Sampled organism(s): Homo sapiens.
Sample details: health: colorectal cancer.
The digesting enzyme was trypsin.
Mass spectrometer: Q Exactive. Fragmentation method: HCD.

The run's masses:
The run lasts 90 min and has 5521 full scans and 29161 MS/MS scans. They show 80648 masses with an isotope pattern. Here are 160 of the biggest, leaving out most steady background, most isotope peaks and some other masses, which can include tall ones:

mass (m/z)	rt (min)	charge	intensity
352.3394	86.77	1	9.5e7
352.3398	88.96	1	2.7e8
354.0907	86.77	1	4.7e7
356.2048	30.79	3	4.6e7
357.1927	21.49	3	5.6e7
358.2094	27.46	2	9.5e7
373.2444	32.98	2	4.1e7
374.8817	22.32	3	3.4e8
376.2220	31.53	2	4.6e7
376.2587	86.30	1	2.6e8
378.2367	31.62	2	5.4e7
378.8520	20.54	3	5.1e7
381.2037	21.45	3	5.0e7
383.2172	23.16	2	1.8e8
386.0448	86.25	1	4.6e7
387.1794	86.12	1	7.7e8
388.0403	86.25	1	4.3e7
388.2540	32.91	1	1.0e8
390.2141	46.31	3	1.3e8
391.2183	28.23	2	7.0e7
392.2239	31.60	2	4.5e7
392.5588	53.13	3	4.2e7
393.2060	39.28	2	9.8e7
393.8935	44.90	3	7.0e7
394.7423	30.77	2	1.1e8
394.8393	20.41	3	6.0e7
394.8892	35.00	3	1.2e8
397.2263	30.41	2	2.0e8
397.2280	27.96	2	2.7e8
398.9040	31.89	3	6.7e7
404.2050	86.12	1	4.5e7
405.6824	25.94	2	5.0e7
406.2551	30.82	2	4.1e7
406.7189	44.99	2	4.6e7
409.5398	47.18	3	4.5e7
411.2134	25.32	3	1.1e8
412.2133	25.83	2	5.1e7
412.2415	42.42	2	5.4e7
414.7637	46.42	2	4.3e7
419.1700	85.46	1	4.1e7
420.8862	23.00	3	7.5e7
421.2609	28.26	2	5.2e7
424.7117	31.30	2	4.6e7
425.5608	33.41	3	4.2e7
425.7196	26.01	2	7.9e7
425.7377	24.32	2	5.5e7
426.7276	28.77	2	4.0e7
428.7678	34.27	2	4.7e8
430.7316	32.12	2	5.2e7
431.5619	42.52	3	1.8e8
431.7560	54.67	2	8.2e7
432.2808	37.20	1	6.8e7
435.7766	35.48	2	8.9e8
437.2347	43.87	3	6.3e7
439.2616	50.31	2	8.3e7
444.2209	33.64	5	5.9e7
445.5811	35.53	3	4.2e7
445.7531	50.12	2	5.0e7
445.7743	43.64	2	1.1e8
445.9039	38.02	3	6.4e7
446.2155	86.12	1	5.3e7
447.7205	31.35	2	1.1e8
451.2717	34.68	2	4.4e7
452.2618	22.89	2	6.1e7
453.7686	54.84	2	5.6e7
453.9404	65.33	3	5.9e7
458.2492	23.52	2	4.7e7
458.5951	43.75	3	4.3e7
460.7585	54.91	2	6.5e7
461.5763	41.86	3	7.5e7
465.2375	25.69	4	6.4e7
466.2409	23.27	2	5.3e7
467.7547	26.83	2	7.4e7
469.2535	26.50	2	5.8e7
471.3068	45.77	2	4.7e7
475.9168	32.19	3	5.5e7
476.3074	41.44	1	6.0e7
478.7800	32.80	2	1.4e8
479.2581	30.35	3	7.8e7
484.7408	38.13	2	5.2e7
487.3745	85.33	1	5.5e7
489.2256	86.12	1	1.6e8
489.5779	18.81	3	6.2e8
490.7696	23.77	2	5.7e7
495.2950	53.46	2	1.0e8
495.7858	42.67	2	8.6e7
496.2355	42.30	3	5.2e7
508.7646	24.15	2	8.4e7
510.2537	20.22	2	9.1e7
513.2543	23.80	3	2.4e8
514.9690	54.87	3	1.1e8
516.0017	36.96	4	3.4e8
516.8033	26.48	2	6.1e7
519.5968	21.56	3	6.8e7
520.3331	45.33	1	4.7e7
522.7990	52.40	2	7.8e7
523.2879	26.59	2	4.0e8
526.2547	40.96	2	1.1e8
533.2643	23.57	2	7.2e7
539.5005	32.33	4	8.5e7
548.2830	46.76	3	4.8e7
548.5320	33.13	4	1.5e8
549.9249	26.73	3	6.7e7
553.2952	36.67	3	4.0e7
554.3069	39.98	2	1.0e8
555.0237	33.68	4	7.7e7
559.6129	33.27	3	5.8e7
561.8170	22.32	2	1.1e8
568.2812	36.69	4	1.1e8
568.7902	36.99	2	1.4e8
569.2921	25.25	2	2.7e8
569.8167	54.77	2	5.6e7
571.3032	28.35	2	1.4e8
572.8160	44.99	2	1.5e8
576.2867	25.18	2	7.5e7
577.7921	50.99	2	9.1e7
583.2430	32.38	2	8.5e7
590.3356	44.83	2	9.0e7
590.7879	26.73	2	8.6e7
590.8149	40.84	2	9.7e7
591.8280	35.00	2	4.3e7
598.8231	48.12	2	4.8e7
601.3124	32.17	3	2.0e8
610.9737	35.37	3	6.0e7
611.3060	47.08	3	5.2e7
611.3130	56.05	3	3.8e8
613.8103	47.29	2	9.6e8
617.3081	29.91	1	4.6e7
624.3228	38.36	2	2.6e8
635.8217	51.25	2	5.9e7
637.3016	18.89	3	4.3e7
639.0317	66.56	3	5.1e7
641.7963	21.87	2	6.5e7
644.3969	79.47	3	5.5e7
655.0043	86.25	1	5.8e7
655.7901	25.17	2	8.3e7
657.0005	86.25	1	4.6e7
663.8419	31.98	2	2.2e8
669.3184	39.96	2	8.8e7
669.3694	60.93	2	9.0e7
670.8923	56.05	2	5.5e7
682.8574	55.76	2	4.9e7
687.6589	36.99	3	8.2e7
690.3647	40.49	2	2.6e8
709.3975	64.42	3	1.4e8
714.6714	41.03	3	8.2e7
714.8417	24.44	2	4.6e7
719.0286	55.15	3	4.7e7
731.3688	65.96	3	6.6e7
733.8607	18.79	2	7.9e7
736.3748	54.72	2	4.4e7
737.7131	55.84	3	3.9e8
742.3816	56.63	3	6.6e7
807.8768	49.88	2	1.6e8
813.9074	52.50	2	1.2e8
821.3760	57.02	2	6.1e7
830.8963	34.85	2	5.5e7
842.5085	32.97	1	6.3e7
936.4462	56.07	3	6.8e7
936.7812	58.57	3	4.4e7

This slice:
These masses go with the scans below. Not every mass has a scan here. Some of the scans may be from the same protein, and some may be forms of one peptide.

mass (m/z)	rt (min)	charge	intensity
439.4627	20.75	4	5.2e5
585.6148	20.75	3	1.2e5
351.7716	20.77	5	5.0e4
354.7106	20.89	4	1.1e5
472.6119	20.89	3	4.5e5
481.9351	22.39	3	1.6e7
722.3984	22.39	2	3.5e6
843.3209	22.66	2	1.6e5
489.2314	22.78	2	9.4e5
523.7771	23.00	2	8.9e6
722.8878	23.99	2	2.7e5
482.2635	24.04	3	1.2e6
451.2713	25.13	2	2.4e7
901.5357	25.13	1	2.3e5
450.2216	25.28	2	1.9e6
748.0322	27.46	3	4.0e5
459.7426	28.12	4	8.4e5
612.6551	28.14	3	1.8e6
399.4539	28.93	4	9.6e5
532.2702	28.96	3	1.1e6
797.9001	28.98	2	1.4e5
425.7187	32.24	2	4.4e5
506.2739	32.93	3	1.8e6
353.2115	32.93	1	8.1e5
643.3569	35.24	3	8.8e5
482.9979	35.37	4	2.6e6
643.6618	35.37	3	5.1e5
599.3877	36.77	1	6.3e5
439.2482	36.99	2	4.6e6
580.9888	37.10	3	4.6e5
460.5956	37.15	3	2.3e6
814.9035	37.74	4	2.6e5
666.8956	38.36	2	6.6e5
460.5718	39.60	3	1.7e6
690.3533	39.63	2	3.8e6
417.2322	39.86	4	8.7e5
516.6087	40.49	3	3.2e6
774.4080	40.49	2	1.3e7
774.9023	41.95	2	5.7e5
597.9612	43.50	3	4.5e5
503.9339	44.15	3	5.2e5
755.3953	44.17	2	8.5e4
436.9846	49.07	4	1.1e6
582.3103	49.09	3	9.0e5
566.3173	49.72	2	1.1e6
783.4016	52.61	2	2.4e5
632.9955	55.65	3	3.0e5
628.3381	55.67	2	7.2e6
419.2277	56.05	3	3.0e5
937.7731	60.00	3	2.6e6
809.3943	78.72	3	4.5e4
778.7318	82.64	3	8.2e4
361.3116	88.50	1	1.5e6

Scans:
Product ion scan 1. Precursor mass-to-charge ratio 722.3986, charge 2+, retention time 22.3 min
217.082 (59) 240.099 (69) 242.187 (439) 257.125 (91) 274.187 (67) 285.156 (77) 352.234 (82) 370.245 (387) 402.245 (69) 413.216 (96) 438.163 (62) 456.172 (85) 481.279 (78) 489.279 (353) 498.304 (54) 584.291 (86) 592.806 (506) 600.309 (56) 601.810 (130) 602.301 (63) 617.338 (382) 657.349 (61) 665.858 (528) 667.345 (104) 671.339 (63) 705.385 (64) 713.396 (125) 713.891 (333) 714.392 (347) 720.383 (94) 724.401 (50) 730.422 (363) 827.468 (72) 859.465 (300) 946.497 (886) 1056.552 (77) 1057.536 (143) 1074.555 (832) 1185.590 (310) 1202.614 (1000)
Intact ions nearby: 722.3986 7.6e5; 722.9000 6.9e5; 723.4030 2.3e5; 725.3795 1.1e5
Peptide matches:
1) LKQQSELQSQVR [firm]
Protein: LIM and SH3 domain protein 1 (LASP1, Q14847)
Peaks accounted for: {"274.187": "y2+", "402.245": "y3+", "489.279": "y4+", "617.338": "y5+", "730.422": "y6+", "859.465": "y7+", "946.497": "y8+", "1074.555": "y9+", "1202.614": "y10+", "601.810": "y10++", "665.858": "y11++", "242.187": "b2+", "370.245": "b3+", "498.304": "b4+", "827.468": "b7+", "600.309": "y5-NH3+", "1056.552": "y9-H2O+", "1057.536": "y9-NH3+", "1185.590": "y10-NH3+", "592.806": "y10-H2O++", "657.349": "y11-NH3++", "352.234": "b3-H2O+", "481.279": "b4-NH3+", "713.396": "prec-H2O++", "713.891": "prec-NH3++", "217.082": "int SE", "257.125": "int QQ", "714.392": "prec-NH3++ iso1"}

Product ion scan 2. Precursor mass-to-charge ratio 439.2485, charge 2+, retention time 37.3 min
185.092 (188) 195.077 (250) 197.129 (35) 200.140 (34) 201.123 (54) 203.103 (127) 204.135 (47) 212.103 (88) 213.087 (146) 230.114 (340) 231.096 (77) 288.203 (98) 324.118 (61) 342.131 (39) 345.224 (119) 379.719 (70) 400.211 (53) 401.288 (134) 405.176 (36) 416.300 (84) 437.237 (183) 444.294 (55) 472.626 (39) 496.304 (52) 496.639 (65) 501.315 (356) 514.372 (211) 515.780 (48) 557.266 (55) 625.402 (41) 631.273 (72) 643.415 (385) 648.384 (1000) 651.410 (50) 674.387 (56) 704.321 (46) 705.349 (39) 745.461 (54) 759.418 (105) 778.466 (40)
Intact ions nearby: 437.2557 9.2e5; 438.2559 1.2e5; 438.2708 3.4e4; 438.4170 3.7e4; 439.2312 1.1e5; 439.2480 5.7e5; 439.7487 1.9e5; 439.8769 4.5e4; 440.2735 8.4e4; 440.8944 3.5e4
Peptide matches:
1) TQFGVGLR [firm]
Protein: Dyslexia-associated protein KIAA0319-like protein (KIAA0319L, Q8IZA0)
Peaks accounted for: {"288.203": "y2+", "345.224": "y3+", "444.294": "y4+", "501.315": "y5+", "648.384": "y6+", "230.114": "b2+", "759.418": "y7-NH3+", "212.103": "b2-H2O+", "213.087": "b2-NH3+"}

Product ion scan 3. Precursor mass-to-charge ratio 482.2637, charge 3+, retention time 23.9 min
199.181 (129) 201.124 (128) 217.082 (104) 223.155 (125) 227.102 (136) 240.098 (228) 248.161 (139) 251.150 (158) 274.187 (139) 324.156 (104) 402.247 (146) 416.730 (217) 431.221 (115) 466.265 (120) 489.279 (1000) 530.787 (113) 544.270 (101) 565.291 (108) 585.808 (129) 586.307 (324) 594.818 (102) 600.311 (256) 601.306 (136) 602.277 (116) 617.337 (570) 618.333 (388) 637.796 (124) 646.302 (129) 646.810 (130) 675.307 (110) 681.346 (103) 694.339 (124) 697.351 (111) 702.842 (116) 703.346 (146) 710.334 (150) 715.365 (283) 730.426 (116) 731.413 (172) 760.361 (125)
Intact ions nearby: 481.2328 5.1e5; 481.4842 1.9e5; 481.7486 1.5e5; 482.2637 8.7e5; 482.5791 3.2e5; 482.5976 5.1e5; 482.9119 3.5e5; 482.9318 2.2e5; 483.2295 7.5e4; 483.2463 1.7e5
Peptide matches:
1) LKQQ[Deamidated]SELQSQVR [tentative]
2) LKQ[Deamidated]QSELQSQVR [tentative]
Protein: LIM and SH3 domain protein 1 (LASP1, Q14847)
Peaks accounted for, assuming the first: {"274.187": "y2+", "402.247": "y3+", "489.279": "y4+", "617.337": "y5+", "730.426": "y6+", "715.365": "b6+", "586.307": "b10++", "600.311": "y5-NH3+", "697.351": "b6-H2O+", "217.082": "int Q[Deamidated]S"}

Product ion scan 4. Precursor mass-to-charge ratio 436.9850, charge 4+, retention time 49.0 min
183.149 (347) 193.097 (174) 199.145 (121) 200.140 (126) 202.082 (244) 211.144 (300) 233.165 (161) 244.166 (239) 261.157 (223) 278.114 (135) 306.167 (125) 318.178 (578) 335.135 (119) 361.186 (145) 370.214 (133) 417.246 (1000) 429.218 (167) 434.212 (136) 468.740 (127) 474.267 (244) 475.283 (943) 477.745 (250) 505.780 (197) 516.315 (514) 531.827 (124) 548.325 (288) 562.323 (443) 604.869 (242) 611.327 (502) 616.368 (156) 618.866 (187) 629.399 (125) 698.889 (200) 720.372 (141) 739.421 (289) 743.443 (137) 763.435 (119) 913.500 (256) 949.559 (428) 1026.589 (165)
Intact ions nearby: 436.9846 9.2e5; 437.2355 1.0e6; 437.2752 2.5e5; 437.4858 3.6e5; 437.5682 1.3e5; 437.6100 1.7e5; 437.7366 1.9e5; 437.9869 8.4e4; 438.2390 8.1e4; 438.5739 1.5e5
Peptide matches:
1) SNFGYNIPLKHLADR [firm]
Protein: Proteasome subunit alpha type-3 (PSMA3, P25788)
Peaks accounted for: {"361.186": "y3+", "474.267": "y4+", "611.327": "y5+", "306.167": "y5++", "739.421": "y6+", "370.214": "y6++", "949.559": "y8+", "475.283": "y8++", "531.827": "y9++", "698.889": "y12++", "202.082": "b2+", "335.135": "int GYN"}

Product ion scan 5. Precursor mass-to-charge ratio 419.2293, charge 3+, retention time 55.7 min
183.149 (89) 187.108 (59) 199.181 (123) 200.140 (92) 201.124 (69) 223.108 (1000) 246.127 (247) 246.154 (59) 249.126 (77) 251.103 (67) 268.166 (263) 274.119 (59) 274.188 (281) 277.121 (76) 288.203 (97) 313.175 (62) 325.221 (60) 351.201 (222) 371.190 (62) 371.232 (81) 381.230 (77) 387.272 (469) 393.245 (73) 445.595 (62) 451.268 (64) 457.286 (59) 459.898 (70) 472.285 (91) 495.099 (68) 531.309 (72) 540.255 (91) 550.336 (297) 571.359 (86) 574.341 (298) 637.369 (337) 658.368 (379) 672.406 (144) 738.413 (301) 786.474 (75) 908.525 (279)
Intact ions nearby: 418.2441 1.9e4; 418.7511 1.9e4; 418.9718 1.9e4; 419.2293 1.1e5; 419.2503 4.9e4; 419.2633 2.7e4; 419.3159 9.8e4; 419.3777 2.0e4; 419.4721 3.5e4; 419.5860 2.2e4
Peptide matches:
1) SYPGLTSYLVR [firm]
Protein: Neutrophil gelatinase-associated lipocalin (LCN2, P80188)
Peaks accounted for: {"274.188": "y2+", "387.272": "y3+", "550.336": "y4+", "637.369": "y5+", "738.413": "y6+", "908.525": "y8+", "251.103": "b2+", "223.108": "a2+", "268.166": "int PGL"}

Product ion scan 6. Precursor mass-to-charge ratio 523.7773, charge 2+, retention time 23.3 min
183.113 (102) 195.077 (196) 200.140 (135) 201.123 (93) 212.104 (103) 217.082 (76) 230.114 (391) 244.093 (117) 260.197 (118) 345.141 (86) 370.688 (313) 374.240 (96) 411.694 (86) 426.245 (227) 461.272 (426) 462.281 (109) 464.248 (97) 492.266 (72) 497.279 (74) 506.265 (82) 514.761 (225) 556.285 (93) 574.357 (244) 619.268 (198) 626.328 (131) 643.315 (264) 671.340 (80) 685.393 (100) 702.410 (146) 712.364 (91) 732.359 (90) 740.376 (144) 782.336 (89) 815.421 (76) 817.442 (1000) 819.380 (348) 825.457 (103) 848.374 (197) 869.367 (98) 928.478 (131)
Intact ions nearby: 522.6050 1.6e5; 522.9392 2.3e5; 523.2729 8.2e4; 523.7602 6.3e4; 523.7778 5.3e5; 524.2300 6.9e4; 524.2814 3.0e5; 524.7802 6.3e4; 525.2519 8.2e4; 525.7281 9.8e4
Peptide matches:
1) TQDQISNIK [firm]
Protein: LIM and SH3 domain protein 1 (LASP1, Q14847)
Peaks accounted for: {"260.197": "y2+", "374.240": "y3+", "461.272": "y4+", "574.357": "y5+", "702.410": "y6+", "817.442": "y7+", "230.114": "b2+", "345.141": "b3+", "685.393": "y6-NH3+", "928.478": "y8-NH3+", "464.248": "y8-H2O++", "212.104": "b2-H2O+", "183.113": "int IS-H2O", "201.123": "int IS", "244.093": "int QD"}

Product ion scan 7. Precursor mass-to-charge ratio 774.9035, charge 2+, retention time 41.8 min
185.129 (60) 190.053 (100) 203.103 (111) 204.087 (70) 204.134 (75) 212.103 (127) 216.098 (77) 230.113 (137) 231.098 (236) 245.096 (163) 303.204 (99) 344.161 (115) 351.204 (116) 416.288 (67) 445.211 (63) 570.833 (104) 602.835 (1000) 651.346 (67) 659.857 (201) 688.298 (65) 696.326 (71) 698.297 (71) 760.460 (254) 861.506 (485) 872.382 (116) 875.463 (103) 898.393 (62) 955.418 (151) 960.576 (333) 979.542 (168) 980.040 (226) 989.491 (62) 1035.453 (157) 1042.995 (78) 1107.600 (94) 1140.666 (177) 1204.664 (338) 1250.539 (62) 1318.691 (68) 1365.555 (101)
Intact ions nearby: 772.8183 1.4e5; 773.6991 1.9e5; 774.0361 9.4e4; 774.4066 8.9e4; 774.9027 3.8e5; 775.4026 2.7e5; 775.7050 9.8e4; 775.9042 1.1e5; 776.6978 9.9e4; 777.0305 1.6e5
Peptide matches:
1) TQNPM[Oxidation]VTGTSVLGVK with an M+1 precursor [fair]
2) TQ[Deamidated]NPM[Oxidation]VTGTSVLGVK [speculative]
Protein: Proteasome subunit beta type-4 (PSMB4, P28070)
Peaks accounted for, assuming the first: {"303.204": "y3+", "416.288": "y4+", "760.460": "y8+", "861.506": "y9+", "960.576": "y10+", "1107.600": "y11+", "1204.664": "y12+", "602.835": "y12++", "659.857": "y13++", "230.113": "b2+", "344.161": "b3+", "1140.666": "y12-CH4SO+", "570.833": "y12-CH4SO++", "651.346": "y13-NH3++", "212.103": "b2-H2O+", "245.096": "int PM[Oxidation]", "445.211": "int PM[Oxidation]VT"}

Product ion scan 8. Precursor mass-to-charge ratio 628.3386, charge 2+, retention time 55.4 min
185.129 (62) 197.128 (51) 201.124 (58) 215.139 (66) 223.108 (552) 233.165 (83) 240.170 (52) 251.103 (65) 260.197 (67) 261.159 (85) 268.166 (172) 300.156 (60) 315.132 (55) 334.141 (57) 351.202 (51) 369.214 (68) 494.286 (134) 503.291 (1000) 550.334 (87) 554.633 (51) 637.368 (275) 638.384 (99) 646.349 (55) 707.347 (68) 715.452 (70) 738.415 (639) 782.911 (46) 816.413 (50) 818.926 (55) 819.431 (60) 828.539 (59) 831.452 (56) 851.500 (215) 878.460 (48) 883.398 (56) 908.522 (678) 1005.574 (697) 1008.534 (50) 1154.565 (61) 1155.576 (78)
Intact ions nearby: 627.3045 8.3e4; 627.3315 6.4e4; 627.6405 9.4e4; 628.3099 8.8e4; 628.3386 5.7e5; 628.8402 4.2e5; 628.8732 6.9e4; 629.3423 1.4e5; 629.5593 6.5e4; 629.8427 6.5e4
Same neutral mass as scan 5, at another charge and at about the same time. The peaks in common include that scan's b2+, y4+, y5+, y6+ and y8+.
Peptide matches:
1) SYPGLTSYLVR [firm]
Protein: Neutrophil gelatinase-associated lipocalin (LCN2, P80188)
Peaks accounted for: {"550.334": "y4+", "637.368": "y5+", "738.415": "y6+", "851.500": "y7+", "908.522": "y8+", "1005.574": "y9+", "503.291": "y9++", "251.103": "b2+", "494.286": "y9-H2O++", "223.108": "a2+", "197.128": "int LT-H2O", "215.139": "int LT", "268.166": "int PGL", "369.214": "int PGLT"}

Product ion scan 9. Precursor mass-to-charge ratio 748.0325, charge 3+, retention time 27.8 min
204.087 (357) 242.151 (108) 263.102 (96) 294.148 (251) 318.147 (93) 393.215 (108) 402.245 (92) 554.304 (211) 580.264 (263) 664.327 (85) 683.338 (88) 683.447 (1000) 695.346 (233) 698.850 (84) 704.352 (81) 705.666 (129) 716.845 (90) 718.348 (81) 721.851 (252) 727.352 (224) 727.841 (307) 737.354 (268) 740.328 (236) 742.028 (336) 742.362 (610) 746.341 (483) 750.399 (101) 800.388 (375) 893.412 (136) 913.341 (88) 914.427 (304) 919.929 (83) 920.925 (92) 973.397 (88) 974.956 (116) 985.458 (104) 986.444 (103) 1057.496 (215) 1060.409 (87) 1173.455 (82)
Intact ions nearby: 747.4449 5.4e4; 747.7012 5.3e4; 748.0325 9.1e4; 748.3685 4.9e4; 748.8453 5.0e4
Peptide matches:
1) KFQGIKHEC[Carbamidomethyl]QAN[Deamidated]GPEDLNR [tentative]
2) KFQGIKHEC[Carbamidomethyl]Q[Deamidated]ANGPEDLNR [speculative]
Protein: Destrin (DSTN, P60981), if the peptide is right
Peaks accounted for, assuming the first: {"402.245": "y3+", "800.388": "y7+", "986.444": "y9+", "919.929": "y16++", "1057.496": "y18++", "664.327": "b11++", "721.851": "b12++", "920.925": "b16++", "974.956": "y17-H2O++", "742.028": "prec-H2O+++", "742.362": "prec-NH3+++"}

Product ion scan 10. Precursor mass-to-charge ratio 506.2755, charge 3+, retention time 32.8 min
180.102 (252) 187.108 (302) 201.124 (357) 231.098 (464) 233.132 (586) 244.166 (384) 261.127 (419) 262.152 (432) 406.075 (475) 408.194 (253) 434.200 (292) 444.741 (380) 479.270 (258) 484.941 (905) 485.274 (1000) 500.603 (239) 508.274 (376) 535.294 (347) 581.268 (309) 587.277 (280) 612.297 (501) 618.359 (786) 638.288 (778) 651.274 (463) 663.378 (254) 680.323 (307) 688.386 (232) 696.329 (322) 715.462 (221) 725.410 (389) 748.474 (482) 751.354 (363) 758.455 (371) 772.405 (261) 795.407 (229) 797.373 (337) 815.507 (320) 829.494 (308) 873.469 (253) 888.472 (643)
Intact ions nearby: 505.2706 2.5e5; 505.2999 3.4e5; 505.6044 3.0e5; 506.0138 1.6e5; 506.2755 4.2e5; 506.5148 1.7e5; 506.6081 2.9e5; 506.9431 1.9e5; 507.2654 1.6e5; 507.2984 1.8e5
Peptide matches:
1) [Gln->pyro-Glu]-QAAKTEIEKLQM[Oxidation]K [good]
Protein: Proteasome subunit alpha type-3 (PSMA3, P25788)
Peaks accounted for: {"535.294": "y4+", "663.378": "y5+", "612.297": "b6+", "888.472": "y7-NH3+", "444.741": "y7-NH3++", "484.941": "prec-CH4SO+++", "500.603": "prec-NH3+++", "485.274": "prec-CH4SO+++ iso1"}

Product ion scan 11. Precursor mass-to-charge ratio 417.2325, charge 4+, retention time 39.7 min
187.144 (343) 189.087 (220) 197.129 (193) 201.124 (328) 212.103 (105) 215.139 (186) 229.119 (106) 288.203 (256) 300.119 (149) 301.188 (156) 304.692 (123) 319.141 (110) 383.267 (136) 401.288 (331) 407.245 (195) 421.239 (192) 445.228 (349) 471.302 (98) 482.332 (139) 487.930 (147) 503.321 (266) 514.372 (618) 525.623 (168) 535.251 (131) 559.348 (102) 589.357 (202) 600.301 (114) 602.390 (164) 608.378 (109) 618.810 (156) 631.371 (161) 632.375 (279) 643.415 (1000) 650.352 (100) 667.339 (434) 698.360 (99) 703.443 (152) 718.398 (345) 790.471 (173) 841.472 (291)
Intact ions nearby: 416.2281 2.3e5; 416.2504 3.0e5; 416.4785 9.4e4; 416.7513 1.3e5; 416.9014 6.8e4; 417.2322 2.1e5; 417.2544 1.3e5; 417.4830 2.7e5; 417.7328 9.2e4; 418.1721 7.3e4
Peptide matches:
1) YDKQIDLSTVDLKK [good]
Protein: Mesencephalic astrocyte-derived neurotrophic factor (MANF, P55145)
Peaks accounted for: {"503.321": "y4+", "602.390": "y5+", "703.443": "y6+", "790.471": "y7+", "535.251": "b4+"}

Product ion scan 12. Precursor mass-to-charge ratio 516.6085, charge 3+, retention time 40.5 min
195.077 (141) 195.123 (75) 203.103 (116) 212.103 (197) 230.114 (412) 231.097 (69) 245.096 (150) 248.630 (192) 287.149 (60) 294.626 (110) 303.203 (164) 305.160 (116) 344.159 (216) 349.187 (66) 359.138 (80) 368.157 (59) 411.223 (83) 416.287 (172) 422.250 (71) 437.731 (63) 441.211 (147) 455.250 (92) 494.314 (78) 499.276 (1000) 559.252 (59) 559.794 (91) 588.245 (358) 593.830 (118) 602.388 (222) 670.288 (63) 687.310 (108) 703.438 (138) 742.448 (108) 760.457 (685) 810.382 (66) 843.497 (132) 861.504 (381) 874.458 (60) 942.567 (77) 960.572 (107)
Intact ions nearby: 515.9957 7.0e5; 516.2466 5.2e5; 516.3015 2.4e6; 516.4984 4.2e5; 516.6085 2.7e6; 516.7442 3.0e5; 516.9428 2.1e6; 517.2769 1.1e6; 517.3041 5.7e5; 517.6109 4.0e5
Peptide matches:
1) TQNPM[Oxidation]VTGTSVLGVK [firm]
Protein: Proteasome subunit beta type-4 (PSMB4, P28070)
Peaks accounted for: {"303.203": "y3+", "416.287": "y4+", "602.388": "y6+", "703.438": "y7+", "760.457": "y8+", "861.504": "y9+", "960.572": "y10+", "230.114": "b2+", "344.159": "b3+", "441.211": "b4+", "588.245": "b5+", "687.310": "b6+", "742.448": "y8-H2O+", "843.497": "y9-H2O+", "422.250": "y9-H2O++", "942.567": "y10-H2O+", "593.830": "y12-H2O++", "212.103": "b2-H2O+", "670.288": "b6-NH3+", "245.096": "int PM[Oxidation]", "359.138": "int NPM[Oxidation]"}

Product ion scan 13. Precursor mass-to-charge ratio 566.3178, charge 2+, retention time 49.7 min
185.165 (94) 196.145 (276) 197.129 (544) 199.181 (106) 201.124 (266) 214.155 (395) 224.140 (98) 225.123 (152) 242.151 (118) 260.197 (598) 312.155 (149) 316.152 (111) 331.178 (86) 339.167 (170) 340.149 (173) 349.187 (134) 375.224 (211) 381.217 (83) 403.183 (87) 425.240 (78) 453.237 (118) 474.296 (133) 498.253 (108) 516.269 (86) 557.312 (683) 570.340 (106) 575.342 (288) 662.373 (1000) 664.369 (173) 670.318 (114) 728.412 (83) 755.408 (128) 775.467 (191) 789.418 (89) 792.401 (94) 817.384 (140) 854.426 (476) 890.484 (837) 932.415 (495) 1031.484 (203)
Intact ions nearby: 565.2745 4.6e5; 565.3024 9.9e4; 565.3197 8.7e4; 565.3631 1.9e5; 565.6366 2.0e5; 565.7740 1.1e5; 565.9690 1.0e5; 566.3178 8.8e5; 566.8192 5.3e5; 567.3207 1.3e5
Peptide matches:
1) QIDLSTVDLK [firm]
Protein: Mesencephalic astrocyte-derived neurotrophic factor (MANF, P55145)
Peaks accounted for: {"260.197": "y2+", "375.224": "y3+", "474.296": "y4+", "575.342": "y5+", "662.373": "y6+", "890.484": "y8+", "242.151": "b2+", "224.140": "b2-H2O+", "225.123": "b2-NH3+", "339.167": "b3-H2O+", "340.149": "b3-NH3+", "453.237": "b4-NH3+", "854.426": "b8-H2O+", "214.155": "a2+", "557.312": "prec-H2O++", "201.124": "int LS", "316.152": "int DLS", "403.183": "int STVD"}

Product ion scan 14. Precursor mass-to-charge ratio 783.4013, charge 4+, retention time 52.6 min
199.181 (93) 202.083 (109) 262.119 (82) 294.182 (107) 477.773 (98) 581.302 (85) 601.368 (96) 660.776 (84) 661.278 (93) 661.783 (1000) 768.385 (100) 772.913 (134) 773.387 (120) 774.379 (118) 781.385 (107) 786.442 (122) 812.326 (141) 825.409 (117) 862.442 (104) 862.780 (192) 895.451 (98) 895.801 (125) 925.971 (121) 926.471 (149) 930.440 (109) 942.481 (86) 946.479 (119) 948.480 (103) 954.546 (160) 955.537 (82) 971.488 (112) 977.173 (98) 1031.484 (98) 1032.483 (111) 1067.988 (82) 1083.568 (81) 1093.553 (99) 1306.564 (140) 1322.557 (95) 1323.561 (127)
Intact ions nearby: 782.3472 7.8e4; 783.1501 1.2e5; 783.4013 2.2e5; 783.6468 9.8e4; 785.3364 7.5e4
Peptide matches:
1) NSSRVLRPPGGGSNFSLGFDEPTEQPVRK with an M+2 precursor [speculative]
2) NSSRVLRPPGGGSN[Deamidated]FSLGFDEPTEQPVRK with an M+1 precursor [speculative]
Protein: Jupiter microtubule associated homolog 1 (JPT1, Q9UK76), if the peptide is right
Peaks accounted for, assuming the first: {"954.546": "y8+", "477.773": "y8++", "1083.568": "y9+", "862.442": "y24+++", "895.451": "y25+++", "202.083": "b2+", "581.302": "b12-NH3++", "862.780": "y24+++ iso1"}

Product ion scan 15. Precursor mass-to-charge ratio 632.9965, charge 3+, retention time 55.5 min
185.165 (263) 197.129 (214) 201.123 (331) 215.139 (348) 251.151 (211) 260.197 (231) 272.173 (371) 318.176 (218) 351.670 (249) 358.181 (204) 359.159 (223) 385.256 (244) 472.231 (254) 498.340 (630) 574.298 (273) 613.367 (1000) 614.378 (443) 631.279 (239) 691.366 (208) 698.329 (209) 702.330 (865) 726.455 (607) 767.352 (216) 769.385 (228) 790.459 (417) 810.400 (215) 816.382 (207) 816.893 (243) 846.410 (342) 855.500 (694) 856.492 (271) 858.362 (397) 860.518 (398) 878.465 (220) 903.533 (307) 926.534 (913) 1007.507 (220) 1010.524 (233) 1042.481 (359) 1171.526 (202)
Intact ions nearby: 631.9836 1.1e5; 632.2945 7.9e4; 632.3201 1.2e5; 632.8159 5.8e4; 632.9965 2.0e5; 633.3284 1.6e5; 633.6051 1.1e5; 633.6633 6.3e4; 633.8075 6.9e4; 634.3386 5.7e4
Peptide matches:
1) VIHNSM[Oxidation]C[Carbamidomethyl]IAEIDLIPR [firm]
Protein: TGF-beta receptor type-1 (TGFBR1, P36897)
Peaks accounted for: {"272.173": "y2+", "385.256": "y3+", "498.340": "y4+", "613.367": "y5+", "726.455": "y6+", "855.500": "y7+", "926.534": "y8+", "698.329": "b6+", "858.362": "b7+", "1042.481": "b9+", "1171.526": "b10+", "185.165": "a2+", "251.151": "int IH"}

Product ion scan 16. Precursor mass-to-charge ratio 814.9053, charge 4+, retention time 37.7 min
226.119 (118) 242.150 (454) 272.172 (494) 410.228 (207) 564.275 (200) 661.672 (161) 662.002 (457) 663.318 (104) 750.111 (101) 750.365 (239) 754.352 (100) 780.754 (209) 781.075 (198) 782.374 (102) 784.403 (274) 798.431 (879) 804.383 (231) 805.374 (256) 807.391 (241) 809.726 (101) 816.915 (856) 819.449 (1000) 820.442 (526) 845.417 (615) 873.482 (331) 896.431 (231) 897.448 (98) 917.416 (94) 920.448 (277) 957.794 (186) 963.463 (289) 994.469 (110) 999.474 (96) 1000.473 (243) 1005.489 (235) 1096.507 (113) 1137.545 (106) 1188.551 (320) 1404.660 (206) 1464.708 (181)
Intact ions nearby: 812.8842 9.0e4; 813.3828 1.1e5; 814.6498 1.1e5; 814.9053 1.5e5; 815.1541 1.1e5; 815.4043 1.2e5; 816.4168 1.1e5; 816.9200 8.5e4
Peptide matches:
1) LQQQASGRPPM[Oxidation]DLQPQSSDEQVPLHEAPR with an M+1 precursor [tentative]
Protein: AP-5 complex subunit sigma-1 (AP5S1, Q9NUS5), if the peptide is right
Peaks accounted for: {"272.172": "y2+", "819.449": "y7+", "410.228": "y7++", "1464.708": "y13+", "845.417": "y15++", "1005.489": "y27+++", "242.150": "b2+", "663.318": "b12++", "1096.507": "b20-H2O++"}

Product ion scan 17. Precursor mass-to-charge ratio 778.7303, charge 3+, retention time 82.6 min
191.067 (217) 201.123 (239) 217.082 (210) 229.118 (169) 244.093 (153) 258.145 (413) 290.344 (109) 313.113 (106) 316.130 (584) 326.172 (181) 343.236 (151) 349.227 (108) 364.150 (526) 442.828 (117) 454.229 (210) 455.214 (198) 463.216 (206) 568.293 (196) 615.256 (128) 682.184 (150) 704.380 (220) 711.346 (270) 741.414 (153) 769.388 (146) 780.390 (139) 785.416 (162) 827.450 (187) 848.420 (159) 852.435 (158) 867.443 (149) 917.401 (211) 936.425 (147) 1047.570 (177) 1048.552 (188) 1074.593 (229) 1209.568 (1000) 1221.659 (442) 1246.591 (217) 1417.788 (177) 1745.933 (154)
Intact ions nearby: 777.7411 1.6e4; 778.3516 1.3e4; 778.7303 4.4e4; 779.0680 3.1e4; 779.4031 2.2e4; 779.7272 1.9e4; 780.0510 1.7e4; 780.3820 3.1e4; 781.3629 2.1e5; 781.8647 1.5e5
Peptide matches: no confident match

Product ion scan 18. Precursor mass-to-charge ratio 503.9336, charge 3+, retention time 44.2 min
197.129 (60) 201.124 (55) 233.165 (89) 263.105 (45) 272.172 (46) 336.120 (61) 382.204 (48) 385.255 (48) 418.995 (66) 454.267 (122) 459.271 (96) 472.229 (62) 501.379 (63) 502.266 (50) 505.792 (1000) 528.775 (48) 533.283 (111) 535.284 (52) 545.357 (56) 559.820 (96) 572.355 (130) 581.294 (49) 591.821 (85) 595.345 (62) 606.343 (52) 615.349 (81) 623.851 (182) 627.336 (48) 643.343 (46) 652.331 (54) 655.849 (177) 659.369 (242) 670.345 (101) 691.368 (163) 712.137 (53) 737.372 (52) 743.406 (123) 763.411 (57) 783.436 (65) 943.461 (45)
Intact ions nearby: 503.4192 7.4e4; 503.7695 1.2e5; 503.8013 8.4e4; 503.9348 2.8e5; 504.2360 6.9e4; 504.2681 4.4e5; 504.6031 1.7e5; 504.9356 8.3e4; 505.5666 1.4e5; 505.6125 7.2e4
Peptide matches:
1) GAAGALM[Oxidation]VYDITRR [good]
Protein: Ras-related protein Rab-14 (RAB14, P61106)
Peaks accounted for: {"545.357": "y4+", "535.284": "y8++", "591.821": "y9++", "627.336": "y10++", "655.849": "y11++", "691.368": "y12++", "643.343": "y5-NH3+", "559.820": "y9-CH4SO++", "623.851": "y11-CH4SO++", "659.369": "y12-CH4SO++"}

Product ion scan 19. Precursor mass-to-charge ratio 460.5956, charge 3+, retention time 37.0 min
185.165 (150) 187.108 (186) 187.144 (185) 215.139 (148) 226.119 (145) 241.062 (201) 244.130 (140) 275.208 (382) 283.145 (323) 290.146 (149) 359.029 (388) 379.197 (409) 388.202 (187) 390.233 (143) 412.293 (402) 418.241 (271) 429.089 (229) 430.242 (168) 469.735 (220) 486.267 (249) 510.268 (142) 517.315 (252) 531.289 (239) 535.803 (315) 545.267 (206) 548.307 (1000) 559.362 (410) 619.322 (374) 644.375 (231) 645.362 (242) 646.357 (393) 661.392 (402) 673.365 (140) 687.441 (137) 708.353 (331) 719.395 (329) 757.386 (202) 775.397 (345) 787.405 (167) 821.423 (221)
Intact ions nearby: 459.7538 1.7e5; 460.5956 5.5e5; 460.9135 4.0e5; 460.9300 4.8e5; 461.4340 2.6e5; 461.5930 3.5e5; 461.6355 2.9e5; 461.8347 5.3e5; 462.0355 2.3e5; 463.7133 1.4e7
Peptide matches:
1) KAVIFC[Carbamidomethyl]LSADKK [firm]
Protein: Destrin (DSTN, P60981)
Peaks accounted for: {"275.208": "y2+", "390.233": "y3+", "548.307": "y5+", "661.392": "y6+", "821.423": "y7+", "412.293": "b4+", "559.362": "b5+", "719.395": "b6+", "187.108": "y3-NH3++"}

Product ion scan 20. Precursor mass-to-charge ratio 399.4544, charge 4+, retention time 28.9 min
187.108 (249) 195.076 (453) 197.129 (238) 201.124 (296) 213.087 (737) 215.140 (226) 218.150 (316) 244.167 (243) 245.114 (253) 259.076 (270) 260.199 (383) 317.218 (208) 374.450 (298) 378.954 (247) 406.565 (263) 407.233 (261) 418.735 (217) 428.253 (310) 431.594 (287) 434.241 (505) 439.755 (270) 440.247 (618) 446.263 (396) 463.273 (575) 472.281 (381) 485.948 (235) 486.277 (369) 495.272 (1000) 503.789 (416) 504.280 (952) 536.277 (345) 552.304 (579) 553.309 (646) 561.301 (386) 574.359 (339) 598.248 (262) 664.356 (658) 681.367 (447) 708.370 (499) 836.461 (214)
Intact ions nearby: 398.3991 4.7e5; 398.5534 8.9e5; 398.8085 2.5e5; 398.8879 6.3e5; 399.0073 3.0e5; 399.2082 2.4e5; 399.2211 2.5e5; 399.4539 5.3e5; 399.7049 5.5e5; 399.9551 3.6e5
Peptide matches:
1) EM[Oxidation]TC[Carbamidomethyl]RDIVKEVAK [firm]
Protein: Proteasome subunit alpha type-3 (PSMA3, P25788)
Peaks accounted for: {"218.150": "y2+", "317.218": "y3+", "446.263": "y4+", "574.359": "y5+", "406.565": "y10+++", "440.247": "y11+++", "201.124": "y2-NH3+", "428.253": "y4-H2O+", "213.087": "b2-CH4SO+", "259.076": "b2-H2O+"}

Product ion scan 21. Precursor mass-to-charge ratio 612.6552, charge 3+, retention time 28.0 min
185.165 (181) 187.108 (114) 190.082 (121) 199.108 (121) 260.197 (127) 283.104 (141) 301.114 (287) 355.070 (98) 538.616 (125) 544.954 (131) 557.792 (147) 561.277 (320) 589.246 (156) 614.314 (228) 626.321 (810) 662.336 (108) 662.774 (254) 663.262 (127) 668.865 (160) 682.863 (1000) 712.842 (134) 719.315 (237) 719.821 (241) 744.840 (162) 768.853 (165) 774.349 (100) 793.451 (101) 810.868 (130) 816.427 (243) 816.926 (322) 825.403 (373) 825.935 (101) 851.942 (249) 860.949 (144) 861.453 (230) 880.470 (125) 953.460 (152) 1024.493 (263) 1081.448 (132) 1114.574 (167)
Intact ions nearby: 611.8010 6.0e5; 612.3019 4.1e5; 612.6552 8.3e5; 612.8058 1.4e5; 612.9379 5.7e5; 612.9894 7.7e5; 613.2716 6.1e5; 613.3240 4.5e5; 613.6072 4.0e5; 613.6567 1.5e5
Peptide matches:
1) RPLEQQQPHHIPTSAP [good]
Protein: LIM and SH3 domain protein 1 (LASP1, Q14847)
Peaks accounted for: {"187.108": "y2+", "880.470": "b7+", "1114.574": "b9+", "557.792": "b9++", "626.321": "b10++", "682.863": "b11++", "860.949": "b15++", "816.427": "b14-H2O++", "851.942": "b15-H2O++", "199.108": "int PT", "816.926": "b14-H2O++ iso1", "861.453": "b15++ iso1"}

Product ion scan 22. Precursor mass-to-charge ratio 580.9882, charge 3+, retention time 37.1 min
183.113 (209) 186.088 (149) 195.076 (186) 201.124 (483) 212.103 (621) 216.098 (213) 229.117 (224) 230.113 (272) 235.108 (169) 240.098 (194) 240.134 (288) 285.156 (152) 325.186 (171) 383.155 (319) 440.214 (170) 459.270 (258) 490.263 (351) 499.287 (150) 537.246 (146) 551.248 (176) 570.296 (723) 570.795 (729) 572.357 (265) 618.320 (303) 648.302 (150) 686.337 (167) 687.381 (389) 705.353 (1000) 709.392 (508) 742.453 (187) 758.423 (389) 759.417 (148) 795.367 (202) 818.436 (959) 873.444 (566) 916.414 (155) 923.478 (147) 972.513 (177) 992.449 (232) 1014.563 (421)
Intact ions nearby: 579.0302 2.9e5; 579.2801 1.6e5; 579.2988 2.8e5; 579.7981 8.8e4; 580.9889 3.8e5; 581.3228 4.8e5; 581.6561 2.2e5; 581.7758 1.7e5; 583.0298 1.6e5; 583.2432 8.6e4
Peptide matches:
1) EVLEKQPVLSQTE[Methyl]AR [speculative]
Protein: Proteasome subunit beta type-4 (PSMB4, P28070), if the peptide is right
Peaks accounted for: {"490.263": "y4+", "618.320": "y5+", "705.353": "y6+", "818.436": "y7+", "1014.563": "y9+", "229.117": "b2+", "709.392": "b6-H2O+", "201.124": "a2+", "325.186": "int QPV", "499.287": "int LEKQ"}

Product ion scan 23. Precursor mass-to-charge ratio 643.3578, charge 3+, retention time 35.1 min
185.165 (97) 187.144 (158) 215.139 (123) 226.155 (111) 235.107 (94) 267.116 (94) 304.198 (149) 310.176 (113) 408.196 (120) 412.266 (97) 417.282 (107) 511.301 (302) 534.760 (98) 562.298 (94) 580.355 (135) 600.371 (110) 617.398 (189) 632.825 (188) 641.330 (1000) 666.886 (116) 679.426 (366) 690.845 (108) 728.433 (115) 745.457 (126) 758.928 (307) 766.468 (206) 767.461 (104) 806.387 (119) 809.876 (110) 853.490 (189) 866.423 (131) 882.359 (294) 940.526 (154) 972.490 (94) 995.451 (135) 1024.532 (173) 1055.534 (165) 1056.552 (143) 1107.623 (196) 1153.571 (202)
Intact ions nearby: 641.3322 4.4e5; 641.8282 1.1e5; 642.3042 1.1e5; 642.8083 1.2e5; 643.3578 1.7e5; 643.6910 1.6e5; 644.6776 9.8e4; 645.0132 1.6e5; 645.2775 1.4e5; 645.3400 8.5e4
Peptide matches:
1) AALRPAVSSSDQQSLIR[Deamidated]K [good]
Protein: Dyslexia-associated protein KIAA0319-like protein (KIAA0319L, Q8IZA0)
Peaks accounted for: {"304.198": "y2+", "417.282": "y3+", "617.398": "y5+", "745.457": "y6+", "412.266": "b4+", "580.355": "b6+", "679.426": "b7+", "853.490": "b9+", "940.526": "b10+", "600.371": "y5-NH3+", "728.433": "y6-NH3+", "690.845": "b14-H2O++"}

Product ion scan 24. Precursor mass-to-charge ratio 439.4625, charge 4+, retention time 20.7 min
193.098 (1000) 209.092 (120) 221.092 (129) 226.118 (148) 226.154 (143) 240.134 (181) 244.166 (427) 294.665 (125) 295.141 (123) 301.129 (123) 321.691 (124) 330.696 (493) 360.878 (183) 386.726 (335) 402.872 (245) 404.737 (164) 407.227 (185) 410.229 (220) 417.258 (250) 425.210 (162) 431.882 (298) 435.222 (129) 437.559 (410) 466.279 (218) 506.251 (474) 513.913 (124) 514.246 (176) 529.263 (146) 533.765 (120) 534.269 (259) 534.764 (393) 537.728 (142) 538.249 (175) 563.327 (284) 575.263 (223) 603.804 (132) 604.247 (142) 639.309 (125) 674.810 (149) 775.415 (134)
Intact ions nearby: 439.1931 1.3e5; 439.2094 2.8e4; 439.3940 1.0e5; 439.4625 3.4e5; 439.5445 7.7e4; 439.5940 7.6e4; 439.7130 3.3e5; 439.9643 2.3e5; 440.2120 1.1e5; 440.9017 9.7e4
Peptide matches:
1) GYEKKPYC[Carbamidomethyl]NAHYPK [good]
Protein: LIM and SH3 domain protein 1 (LASP1, Q14847) (or a close relative)
Peaks accounted for: {"244.166": "y2+", "407.227": "y3+", "575.263": "y9++", "639.309": "y10++", "221.092": "b2+", "674.810": "b11++", "226.154": "y2-H2O+", "425.210": "b7-NH3++", "193.098": "a2+"}

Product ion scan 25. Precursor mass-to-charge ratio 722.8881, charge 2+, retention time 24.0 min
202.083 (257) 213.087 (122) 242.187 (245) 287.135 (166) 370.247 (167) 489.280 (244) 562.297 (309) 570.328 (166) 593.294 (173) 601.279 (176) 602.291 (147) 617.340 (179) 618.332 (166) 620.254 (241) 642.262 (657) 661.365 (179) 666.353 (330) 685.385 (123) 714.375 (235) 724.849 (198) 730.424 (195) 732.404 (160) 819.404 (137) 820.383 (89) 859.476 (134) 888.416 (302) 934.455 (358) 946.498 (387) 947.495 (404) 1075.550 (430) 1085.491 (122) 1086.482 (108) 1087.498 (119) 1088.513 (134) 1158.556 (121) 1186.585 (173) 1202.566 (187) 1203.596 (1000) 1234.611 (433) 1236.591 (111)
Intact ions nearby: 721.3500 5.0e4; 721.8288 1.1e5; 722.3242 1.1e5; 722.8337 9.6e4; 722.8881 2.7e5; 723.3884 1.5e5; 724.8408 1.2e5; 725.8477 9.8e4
Relative to scan 1, this peptide measures about 0.98 Da heavier. The peaks in common include scan 1's b2+, b3+, y4+, y5+, y6+, y7+ and y8+. Moved by the same mass, divided by the ion's charge: scan 1's y9+ to 1075.550, y10+ to 1203.596, y11++ to 666.353.
Peptide matches:
1) LKQQ[Deamidated]SELQSQVR [firm]
Protein: LIM and SH3 domain protein 1 (LASP1, Q14847)
Peaks accounted for: {"489.280": "y4+", "617.340": "y5+", "730.424": "y6+", "859.476": "y7+", "946.498": "y8+", "1075.550": "y9+", "1203.596": "y10+", "666.353": "y11++", "242.187": "b2+", "370.247": "b3+", "1186.585": "y10-NH3+", "593.294": "y10-H2O++", "714.375": "prec-NH3++", "947.495": "y8+ iso1"}

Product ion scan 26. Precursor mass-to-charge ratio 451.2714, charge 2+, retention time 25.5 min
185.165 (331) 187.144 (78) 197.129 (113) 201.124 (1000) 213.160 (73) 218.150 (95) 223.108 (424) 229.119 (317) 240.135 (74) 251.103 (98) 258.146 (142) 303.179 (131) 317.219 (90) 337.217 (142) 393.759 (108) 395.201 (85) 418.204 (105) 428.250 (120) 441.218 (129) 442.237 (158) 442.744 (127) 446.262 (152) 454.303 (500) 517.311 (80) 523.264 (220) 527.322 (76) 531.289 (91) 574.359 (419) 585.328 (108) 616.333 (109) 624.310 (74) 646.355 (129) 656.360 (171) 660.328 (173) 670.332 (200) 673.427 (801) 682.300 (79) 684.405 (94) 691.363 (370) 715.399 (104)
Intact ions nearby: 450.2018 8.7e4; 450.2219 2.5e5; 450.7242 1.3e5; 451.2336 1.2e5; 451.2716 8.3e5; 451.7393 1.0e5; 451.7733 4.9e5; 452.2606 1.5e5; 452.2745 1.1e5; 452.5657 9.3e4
Compared with scan 20, the neutral mass is about 693.26 Da lighter. The peaks in common include scan 20's y2+, y3+, y4+ and y5+.
Peptide matches:
1) DIVKEVAK [firm]
Protein: Proteasome subunit alpha type-3 (PSMA3, P25788)
Peaks accounted for: {"218.150": "y2+", "317.219": "y3+", "446.262": "y4+", "574.359": "y5+", "673.427": "y6+", "337.217": "y6++", "393.759": "y7++", "229.119": "b2+", "585.328": "b5+", "428.250": "y4-H2O+", "201.124": "a2+", "185.165": "int IV-CO", "213.160": "int IV", "240.135": "int KE-H2O", "258.146": "int KE"}

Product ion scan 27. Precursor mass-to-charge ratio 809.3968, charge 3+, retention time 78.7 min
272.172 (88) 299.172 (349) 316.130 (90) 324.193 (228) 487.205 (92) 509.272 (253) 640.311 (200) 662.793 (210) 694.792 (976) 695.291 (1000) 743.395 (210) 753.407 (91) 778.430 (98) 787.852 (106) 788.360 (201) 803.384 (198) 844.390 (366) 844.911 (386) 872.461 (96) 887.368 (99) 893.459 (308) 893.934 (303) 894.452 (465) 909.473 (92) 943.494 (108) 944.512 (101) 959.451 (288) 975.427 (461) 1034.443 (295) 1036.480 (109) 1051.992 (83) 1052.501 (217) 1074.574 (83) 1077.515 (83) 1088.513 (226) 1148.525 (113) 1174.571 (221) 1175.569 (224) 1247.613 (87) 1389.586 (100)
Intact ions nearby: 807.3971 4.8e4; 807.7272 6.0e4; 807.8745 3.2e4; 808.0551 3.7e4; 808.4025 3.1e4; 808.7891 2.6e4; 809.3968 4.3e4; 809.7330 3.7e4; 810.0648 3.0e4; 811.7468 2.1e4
Peptide matches:
1) [Gln->pyro-Glu]-QVLGQMVIDEELLGDGHSYSPR [good]
Protein: Proteasome subunit beta type-4 (PSMB4, P28070)
Peaks accounted for: {"272.172": "y2+", "803.384": "y7+", "975.427": "y9+", "1088.513": "y10+", "787.852": "y14++", "844.390": "y15++", "893.934": "y16++", "959.451": "y17++", "1051.992": "y19++", "324.193": "b3+", "509.272": "b5+", "640.311": "b6+", "299.172": "int LGQ", "487.205": "int IDEE"}

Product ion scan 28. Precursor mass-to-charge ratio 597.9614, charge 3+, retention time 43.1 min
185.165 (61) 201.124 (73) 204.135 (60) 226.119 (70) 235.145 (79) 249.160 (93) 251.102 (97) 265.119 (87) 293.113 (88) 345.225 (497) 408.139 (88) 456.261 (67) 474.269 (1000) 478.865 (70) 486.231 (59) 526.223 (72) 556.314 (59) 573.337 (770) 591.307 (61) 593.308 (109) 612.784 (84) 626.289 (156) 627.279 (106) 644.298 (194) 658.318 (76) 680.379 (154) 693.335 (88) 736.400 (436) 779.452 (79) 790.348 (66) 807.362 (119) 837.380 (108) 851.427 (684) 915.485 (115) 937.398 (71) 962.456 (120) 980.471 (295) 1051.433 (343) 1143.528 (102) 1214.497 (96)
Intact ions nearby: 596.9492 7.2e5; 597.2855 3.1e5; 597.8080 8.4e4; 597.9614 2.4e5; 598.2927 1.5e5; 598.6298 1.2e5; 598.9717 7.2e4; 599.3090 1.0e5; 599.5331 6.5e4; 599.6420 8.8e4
Peptide matches:
1) VPLQQNFQDNQFQ[Deamidated]GK [speculative]
2) VPLQQNFQDN[Deamidated]QFQGK [speculative]
3) VPLQQNFQDNQ[Deamidated]FQGK [speculative]
Protein: Neutrophil gelatinase-associated lipocalin (LCN2, P80188), if the peptide is right
Peaks accounted for, assuming the first: {"204.135": "y2+", "837.380": "y7+", "680.379": "b6+"}

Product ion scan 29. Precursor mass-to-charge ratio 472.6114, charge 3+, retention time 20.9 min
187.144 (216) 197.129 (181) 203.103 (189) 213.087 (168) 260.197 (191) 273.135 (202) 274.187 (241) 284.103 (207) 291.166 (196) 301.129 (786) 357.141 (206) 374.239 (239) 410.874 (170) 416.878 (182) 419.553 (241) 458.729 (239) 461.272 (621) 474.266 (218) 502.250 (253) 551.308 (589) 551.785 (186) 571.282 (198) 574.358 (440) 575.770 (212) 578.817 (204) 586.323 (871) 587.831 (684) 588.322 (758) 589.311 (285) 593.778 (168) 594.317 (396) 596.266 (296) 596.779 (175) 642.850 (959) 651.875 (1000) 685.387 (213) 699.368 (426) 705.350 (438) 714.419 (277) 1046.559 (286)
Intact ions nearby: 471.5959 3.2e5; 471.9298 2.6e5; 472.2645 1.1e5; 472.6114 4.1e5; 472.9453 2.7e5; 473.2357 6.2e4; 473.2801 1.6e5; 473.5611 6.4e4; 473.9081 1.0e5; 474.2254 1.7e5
Relative to scan 6, the neutral mass is about 369.27 Da heavier. Recurring here: that scan's y2+, y3+, y4+ and y5+. Shifted by that mass: that scan's b3+ to 714.419 (b6+ here).
Peptide matches:
1) IKKTQDQISNIK [firm]
Protein: LIM and SH3 domain protein 1 (LASP1, Q14847)
Peaks accounted for: {"260.197": "y2+", "374.239": "y3+", "461.272": "y4+", "574.358": "y5+", "1046.559": "y9+", "587.831": "y10++", "651.875": "y11++", "714.419": "b6+", "578.817": "b10++", "685.387": "y6-NH3+"}

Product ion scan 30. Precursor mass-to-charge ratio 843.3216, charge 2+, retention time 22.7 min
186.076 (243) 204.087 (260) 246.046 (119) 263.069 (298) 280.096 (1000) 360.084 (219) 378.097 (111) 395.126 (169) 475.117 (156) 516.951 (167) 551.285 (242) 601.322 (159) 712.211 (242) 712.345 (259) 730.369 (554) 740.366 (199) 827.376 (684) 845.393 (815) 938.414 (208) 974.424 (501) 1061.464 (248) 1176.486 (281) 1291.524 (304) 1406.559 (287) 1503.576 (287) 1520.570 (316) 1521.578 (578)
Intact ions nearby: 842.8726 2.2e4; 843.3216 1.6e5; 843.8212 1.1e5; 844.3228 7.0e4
Peptide matches:
1) ESLKE[Methyl]EDESDDDNM[Oxidation] [tentative]
2) E[Methyl]SLKEEDESDDDNM[Oxidation] [tentative]
Protein: Proteasome subunit alpha type-3 (PSMA3, P25788), if the peptide is right
Peaks accounted for, assuming the first: {"280.096": "y2+", "395.126": "y3+", "712.211": "y6+", "601.322": "b5+", "730.369": "b6+", "845.393": "b7+", "974.424": "b8+", "1061.464": "b9+", "1176.486": "b10+", "1291.524": "b11+", "1406.559": "b12+", "1520.570": "b13+", "263.069": "y2-NH3+", "378.097": "y3-NH3+", "712.345": "b6-H2O+", "827.376": "b7-H2O+", "1503.576": "b13-NH3+", "1521.578": "b13+ iso1"}

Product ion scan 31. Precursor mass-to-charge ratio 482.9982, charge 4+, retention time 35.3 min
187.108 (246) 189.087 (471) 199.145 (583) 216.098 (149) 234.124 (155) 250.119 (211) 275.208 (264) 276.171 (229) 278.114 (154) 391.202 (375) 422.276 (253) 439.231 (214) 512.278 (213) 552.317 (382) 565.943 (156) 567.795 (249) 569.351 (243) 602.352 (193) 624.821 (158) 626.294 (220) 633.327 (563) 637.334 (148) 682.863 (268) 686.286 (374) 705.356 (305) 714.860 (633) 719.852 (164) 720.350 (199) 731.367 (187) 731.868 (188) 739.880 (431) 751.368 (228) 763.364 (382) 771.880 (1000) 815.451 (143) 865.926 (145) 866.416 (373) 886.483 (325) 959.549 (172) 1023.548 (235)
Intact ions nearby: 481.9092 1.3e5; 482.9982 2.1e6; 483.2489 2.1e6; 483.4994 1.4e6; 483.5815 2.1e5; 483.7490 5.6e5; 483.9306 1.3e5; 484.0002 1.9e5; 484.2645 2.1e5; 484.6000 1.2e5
Peptide matches:
1) VVSTNYNQHAM[Oxidation]VFFKK [firm]
Protein: Neutrophil gelatinase-associated lipocalin (LCN2, P80188)
Peaks accounted for: {"275.208": "y2+", "422.276": "y3+", "569.351": "y4+", "815.451": "y6+", "886.483": "y7+", "1023.548": "y8+", "512.278": "y8++", "633.327": "y10++", "714.860": "y11++", "771.880": "y12++", "865.926": "y14++", "199.145": "b2+", "552.317": "y4-NH3+", "959.549": "y8-CH4SO+", "567.795": "y9-NH3++", "624.821": "y10-NH3++", "682.863": "y11-CH4SO++", "739.880": "y12-CH4SO++", "763.364": "y12-NH3++", "187.108": "int VS", "189.087": "int ST", "216.098": "int TN", "250.119": "int NY-CO", "276.171": "int FK", "278.114": "int NY"}

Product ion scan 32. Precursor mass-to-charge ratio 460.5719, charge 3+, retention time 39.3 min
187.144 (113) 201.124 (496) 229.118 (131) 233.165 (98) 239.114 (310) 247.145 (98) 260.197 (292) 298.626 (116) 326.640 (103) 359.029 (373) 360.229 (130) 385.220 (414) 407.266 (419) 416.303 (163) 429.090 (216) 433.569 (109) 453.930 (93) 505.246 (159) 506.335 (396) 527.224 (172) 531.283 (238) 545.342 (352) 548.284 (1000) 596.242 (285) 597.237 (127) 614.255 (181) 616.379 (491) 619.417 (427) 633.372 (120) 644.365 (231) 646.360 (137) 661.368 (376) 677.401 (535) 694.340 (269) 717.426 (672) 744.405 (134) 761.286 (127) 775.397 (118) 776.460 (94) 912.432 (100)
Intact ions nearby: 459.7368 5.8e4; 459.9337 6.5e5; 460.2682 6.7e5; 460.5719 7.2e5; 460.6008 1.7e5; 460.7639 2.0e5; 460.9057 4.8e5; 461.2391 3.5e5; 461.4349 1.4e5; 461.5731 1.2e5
Peptide matches:
1) THSSNSM[Oxidation]LVFLK [firm]
Protein: Dyslexia-associated protein KIAA0319-like protein (KIAA0319L, Q8IZA0)
Peaks accounted for: {"260.197": "y2+", "407.266": "y3+", "506.335": "y4+", "619.417": "y5+", "239.114": "b2+", "527.224": "b5+", "614.255": "b6+", "761.286": "b7+", "596.242": "b6-H2O+", "298.626": "b6-H2O++", "360.229": "int LVF"}

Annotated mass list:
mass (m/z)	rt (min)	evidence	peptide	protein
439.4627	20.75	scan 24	GYEKKPYC[Carbamidomethyl]NAHYPK	LASP1 (or a close relative)
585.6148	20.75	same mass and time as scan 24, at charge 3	GYEKKPYC[Carbamidomethyl]NAHYPK	LASP1 (or a close relative)
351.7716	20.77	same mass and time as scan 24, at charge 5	GYEKKPYC[Carbamidomethyl]NAHYPK	LASP1 (or a close relative)
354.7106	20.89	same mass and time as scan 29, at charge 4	IKKTQDQISNIK	LASP1
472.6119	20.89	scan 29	IKKTQDQISNIK	LASP1
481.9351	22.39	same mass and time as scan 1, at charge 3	LKQQSELQSQVR	LASP1
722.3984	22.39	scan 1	LKQQSELQSQVR	LASP1
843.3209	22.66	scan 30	ESLKE[Methyl]EDESDDDNM[Oxidation] (only a guess)	PSMA3, if the peptide is right
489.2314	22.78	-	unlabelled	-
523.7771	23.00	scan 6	TQDQISNIK	LASP1
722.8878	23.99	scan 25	LKQQ[Deamidated]SELQSQVR	LASP1
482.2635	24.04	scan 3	LKQQ[Deamidated]SELQSQVR (site uncertain)	LASP1
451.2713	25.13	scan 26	DIVKEVAK	PSMA3
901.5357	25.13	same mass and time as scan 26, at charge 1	DIVKEVAK	PSMA3
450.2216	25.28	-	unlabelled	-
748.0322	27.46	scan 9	KFQGIKHEC[Carbamidomethyl]QAN[Deamidated]GPEDLNR (only a guess)	DSTN, if the peptide is right
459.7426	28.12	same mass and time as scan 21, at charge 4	RPLEQQQPHHIPTSAP	LASP1
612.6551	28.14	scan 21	RPLEQQQPHHIPTSAP	LASP1
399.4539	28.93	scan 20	EM[Oxidation]TC[Carbamidomethyl]RDIVKEVAK	PSMA3
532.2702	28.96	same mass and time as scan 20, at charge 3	EM[Oxidation]TC[Carbamidomethyl]RDIVKEVAK	PSMA3
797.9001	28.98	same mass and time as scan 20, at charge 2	EM[Oxidation]TC[Carbamidomethyl]RDIVKEVAK	PSMA3
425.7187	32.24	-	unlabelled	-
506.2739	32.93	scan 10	[Gln->pyro-Glu]-QAAKTEIEKLQM[Oxidation]K	PSMA3
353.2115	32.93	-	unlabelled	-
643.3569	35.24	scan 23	AALRPAVSSSDQQSLIR[Deamidated]K	KIAA0319L
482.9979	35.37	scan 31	VVSTNYNQHAM[Oxidation]VFFKK	LCN2
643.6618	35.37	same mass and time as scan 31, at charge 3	VVSTNYNQHAM[Oxidation]VFFKK	LCN2
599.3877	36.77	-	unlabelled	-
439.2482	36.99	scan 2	TQFGVGLR	KIAA0319L
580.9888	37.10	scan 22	EVLEKQPVLSQTE[Methyl]AR (only a guess)	PSMB4, if the peptide is right
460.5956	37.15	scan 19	KAVIFC[Carbamidomethyl]LSADKK	DSTN
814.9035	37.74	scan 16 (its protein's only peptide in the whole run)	LQQQASGRPPM[Oxidation]DLQPQSSDEQVPLHEAPR with an M+1 precursor (uncertain)	AP5S1, if the peptide is right (rests on one peptide)
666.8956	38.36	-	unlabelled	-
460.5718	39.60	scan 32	THSSNSM[Oxidation]LVFLK	KIAA0319L
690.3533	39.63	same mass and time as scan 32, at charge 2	THSSNSM[Oxidation]LVFLK	KIAA0319L
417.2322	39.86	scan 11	YDKQIDLSTVDLKK	MANF
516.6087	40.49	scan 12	TQNPM[Oxidation]VTGTSVLGVK	PSMB4
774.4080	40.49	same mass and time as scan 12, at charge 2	TQNPM[Oxidation]VTGTSVLGVK	PSMB4
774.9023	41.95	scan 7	TQNPM[Oxidation]VTGTSVLGVK with an M+1 precursor (uncertain)	PSMB4
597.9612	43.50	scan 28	VPLQQNFQDNQFQ[Deamidated]GK (only a guess)	LCN2, if the peptide is right
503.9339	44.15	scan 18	GAAGALM[Oxidation]VYDITRR	RAB14
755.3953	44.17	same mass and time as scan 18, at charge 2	GAAGALM[Oxidation]VYDITRR	RAB14
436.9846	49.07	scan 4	SNFGYNIPLKHLADR	PSMA3
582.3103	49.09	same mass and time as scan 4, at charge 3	SNFGYNIPLKHLADR	PSMA3
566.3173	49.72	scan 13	QIDLSTVDLK	MANF
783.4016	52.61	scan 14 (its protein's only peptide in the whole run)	NSSRVLRPPGGGSNFSLGFDEPTEQPVRK with an M+2 precursor (only a guess)	JPT1, if the peptide is right (rests on one peptide)
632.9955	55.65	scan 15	VIHNSM[Oxidation]C[Carbamidomethyl]IAEIDLIPR	TGFBR1
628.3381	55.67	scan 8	SYPGLTSYLVR	LCN2
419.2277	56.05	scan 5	SYPGLTSYLVR	LCN2
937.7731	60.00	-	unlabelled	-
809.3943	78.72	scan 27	[Gln->pyro-Glu]-QVLGQMVIDEELLGDGHSYSPR	PSMB4
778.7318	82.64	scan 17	unlabelled	-
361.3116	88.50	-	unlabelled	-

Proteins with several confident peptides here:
- Scans 1, 3, 6, 21, 24, 25 and 29: 5 peptides of LIM and SH3 domain protein 1 (LASP1, Q14847). These scans cover residues 46-59, 74-85, 110-121 and 154-169 of its 261 residues. 1 of the peptides could also come from a close relative.
- Scans 2, 23 and 32: 3 peptides of Dyslexia-associated protein KIAA0319-like protein (KIAA0319L, Q8IZA0). These scans cover residues 59-66, 121-132 and 168-185 of its 1049 residues.
- Scans 4, 10, 20 and 26: 4 peptides of Proteasome subunit alpha type-3 (PSMA3, P25788). These scans cover residues 101-115 and 171-196 of its 255 residues. Scan 30 may belong here too.
- Scans 5, 8 and 31: 2 peptides of Neutrophil gelatinase-associated lipocalin (LCN2, P80188). These scans cover residues 119-145 of its 198 residues. Scan 28 may belong here too.
- Scans 7, 12 and 27: 2 peptides of Proteasome subunit beta type-4 (PSMB4, P28070). These scans cover residues 46-60 and 110-131 of its 264 residues. Scan 22 may belong here too.
- Scans 11 and 13: 2 peptides of Mesencephalic astrocyte-derived neurotrophic factor (MANF, P55145). These scans cover residues 121-134 of its 182 residues.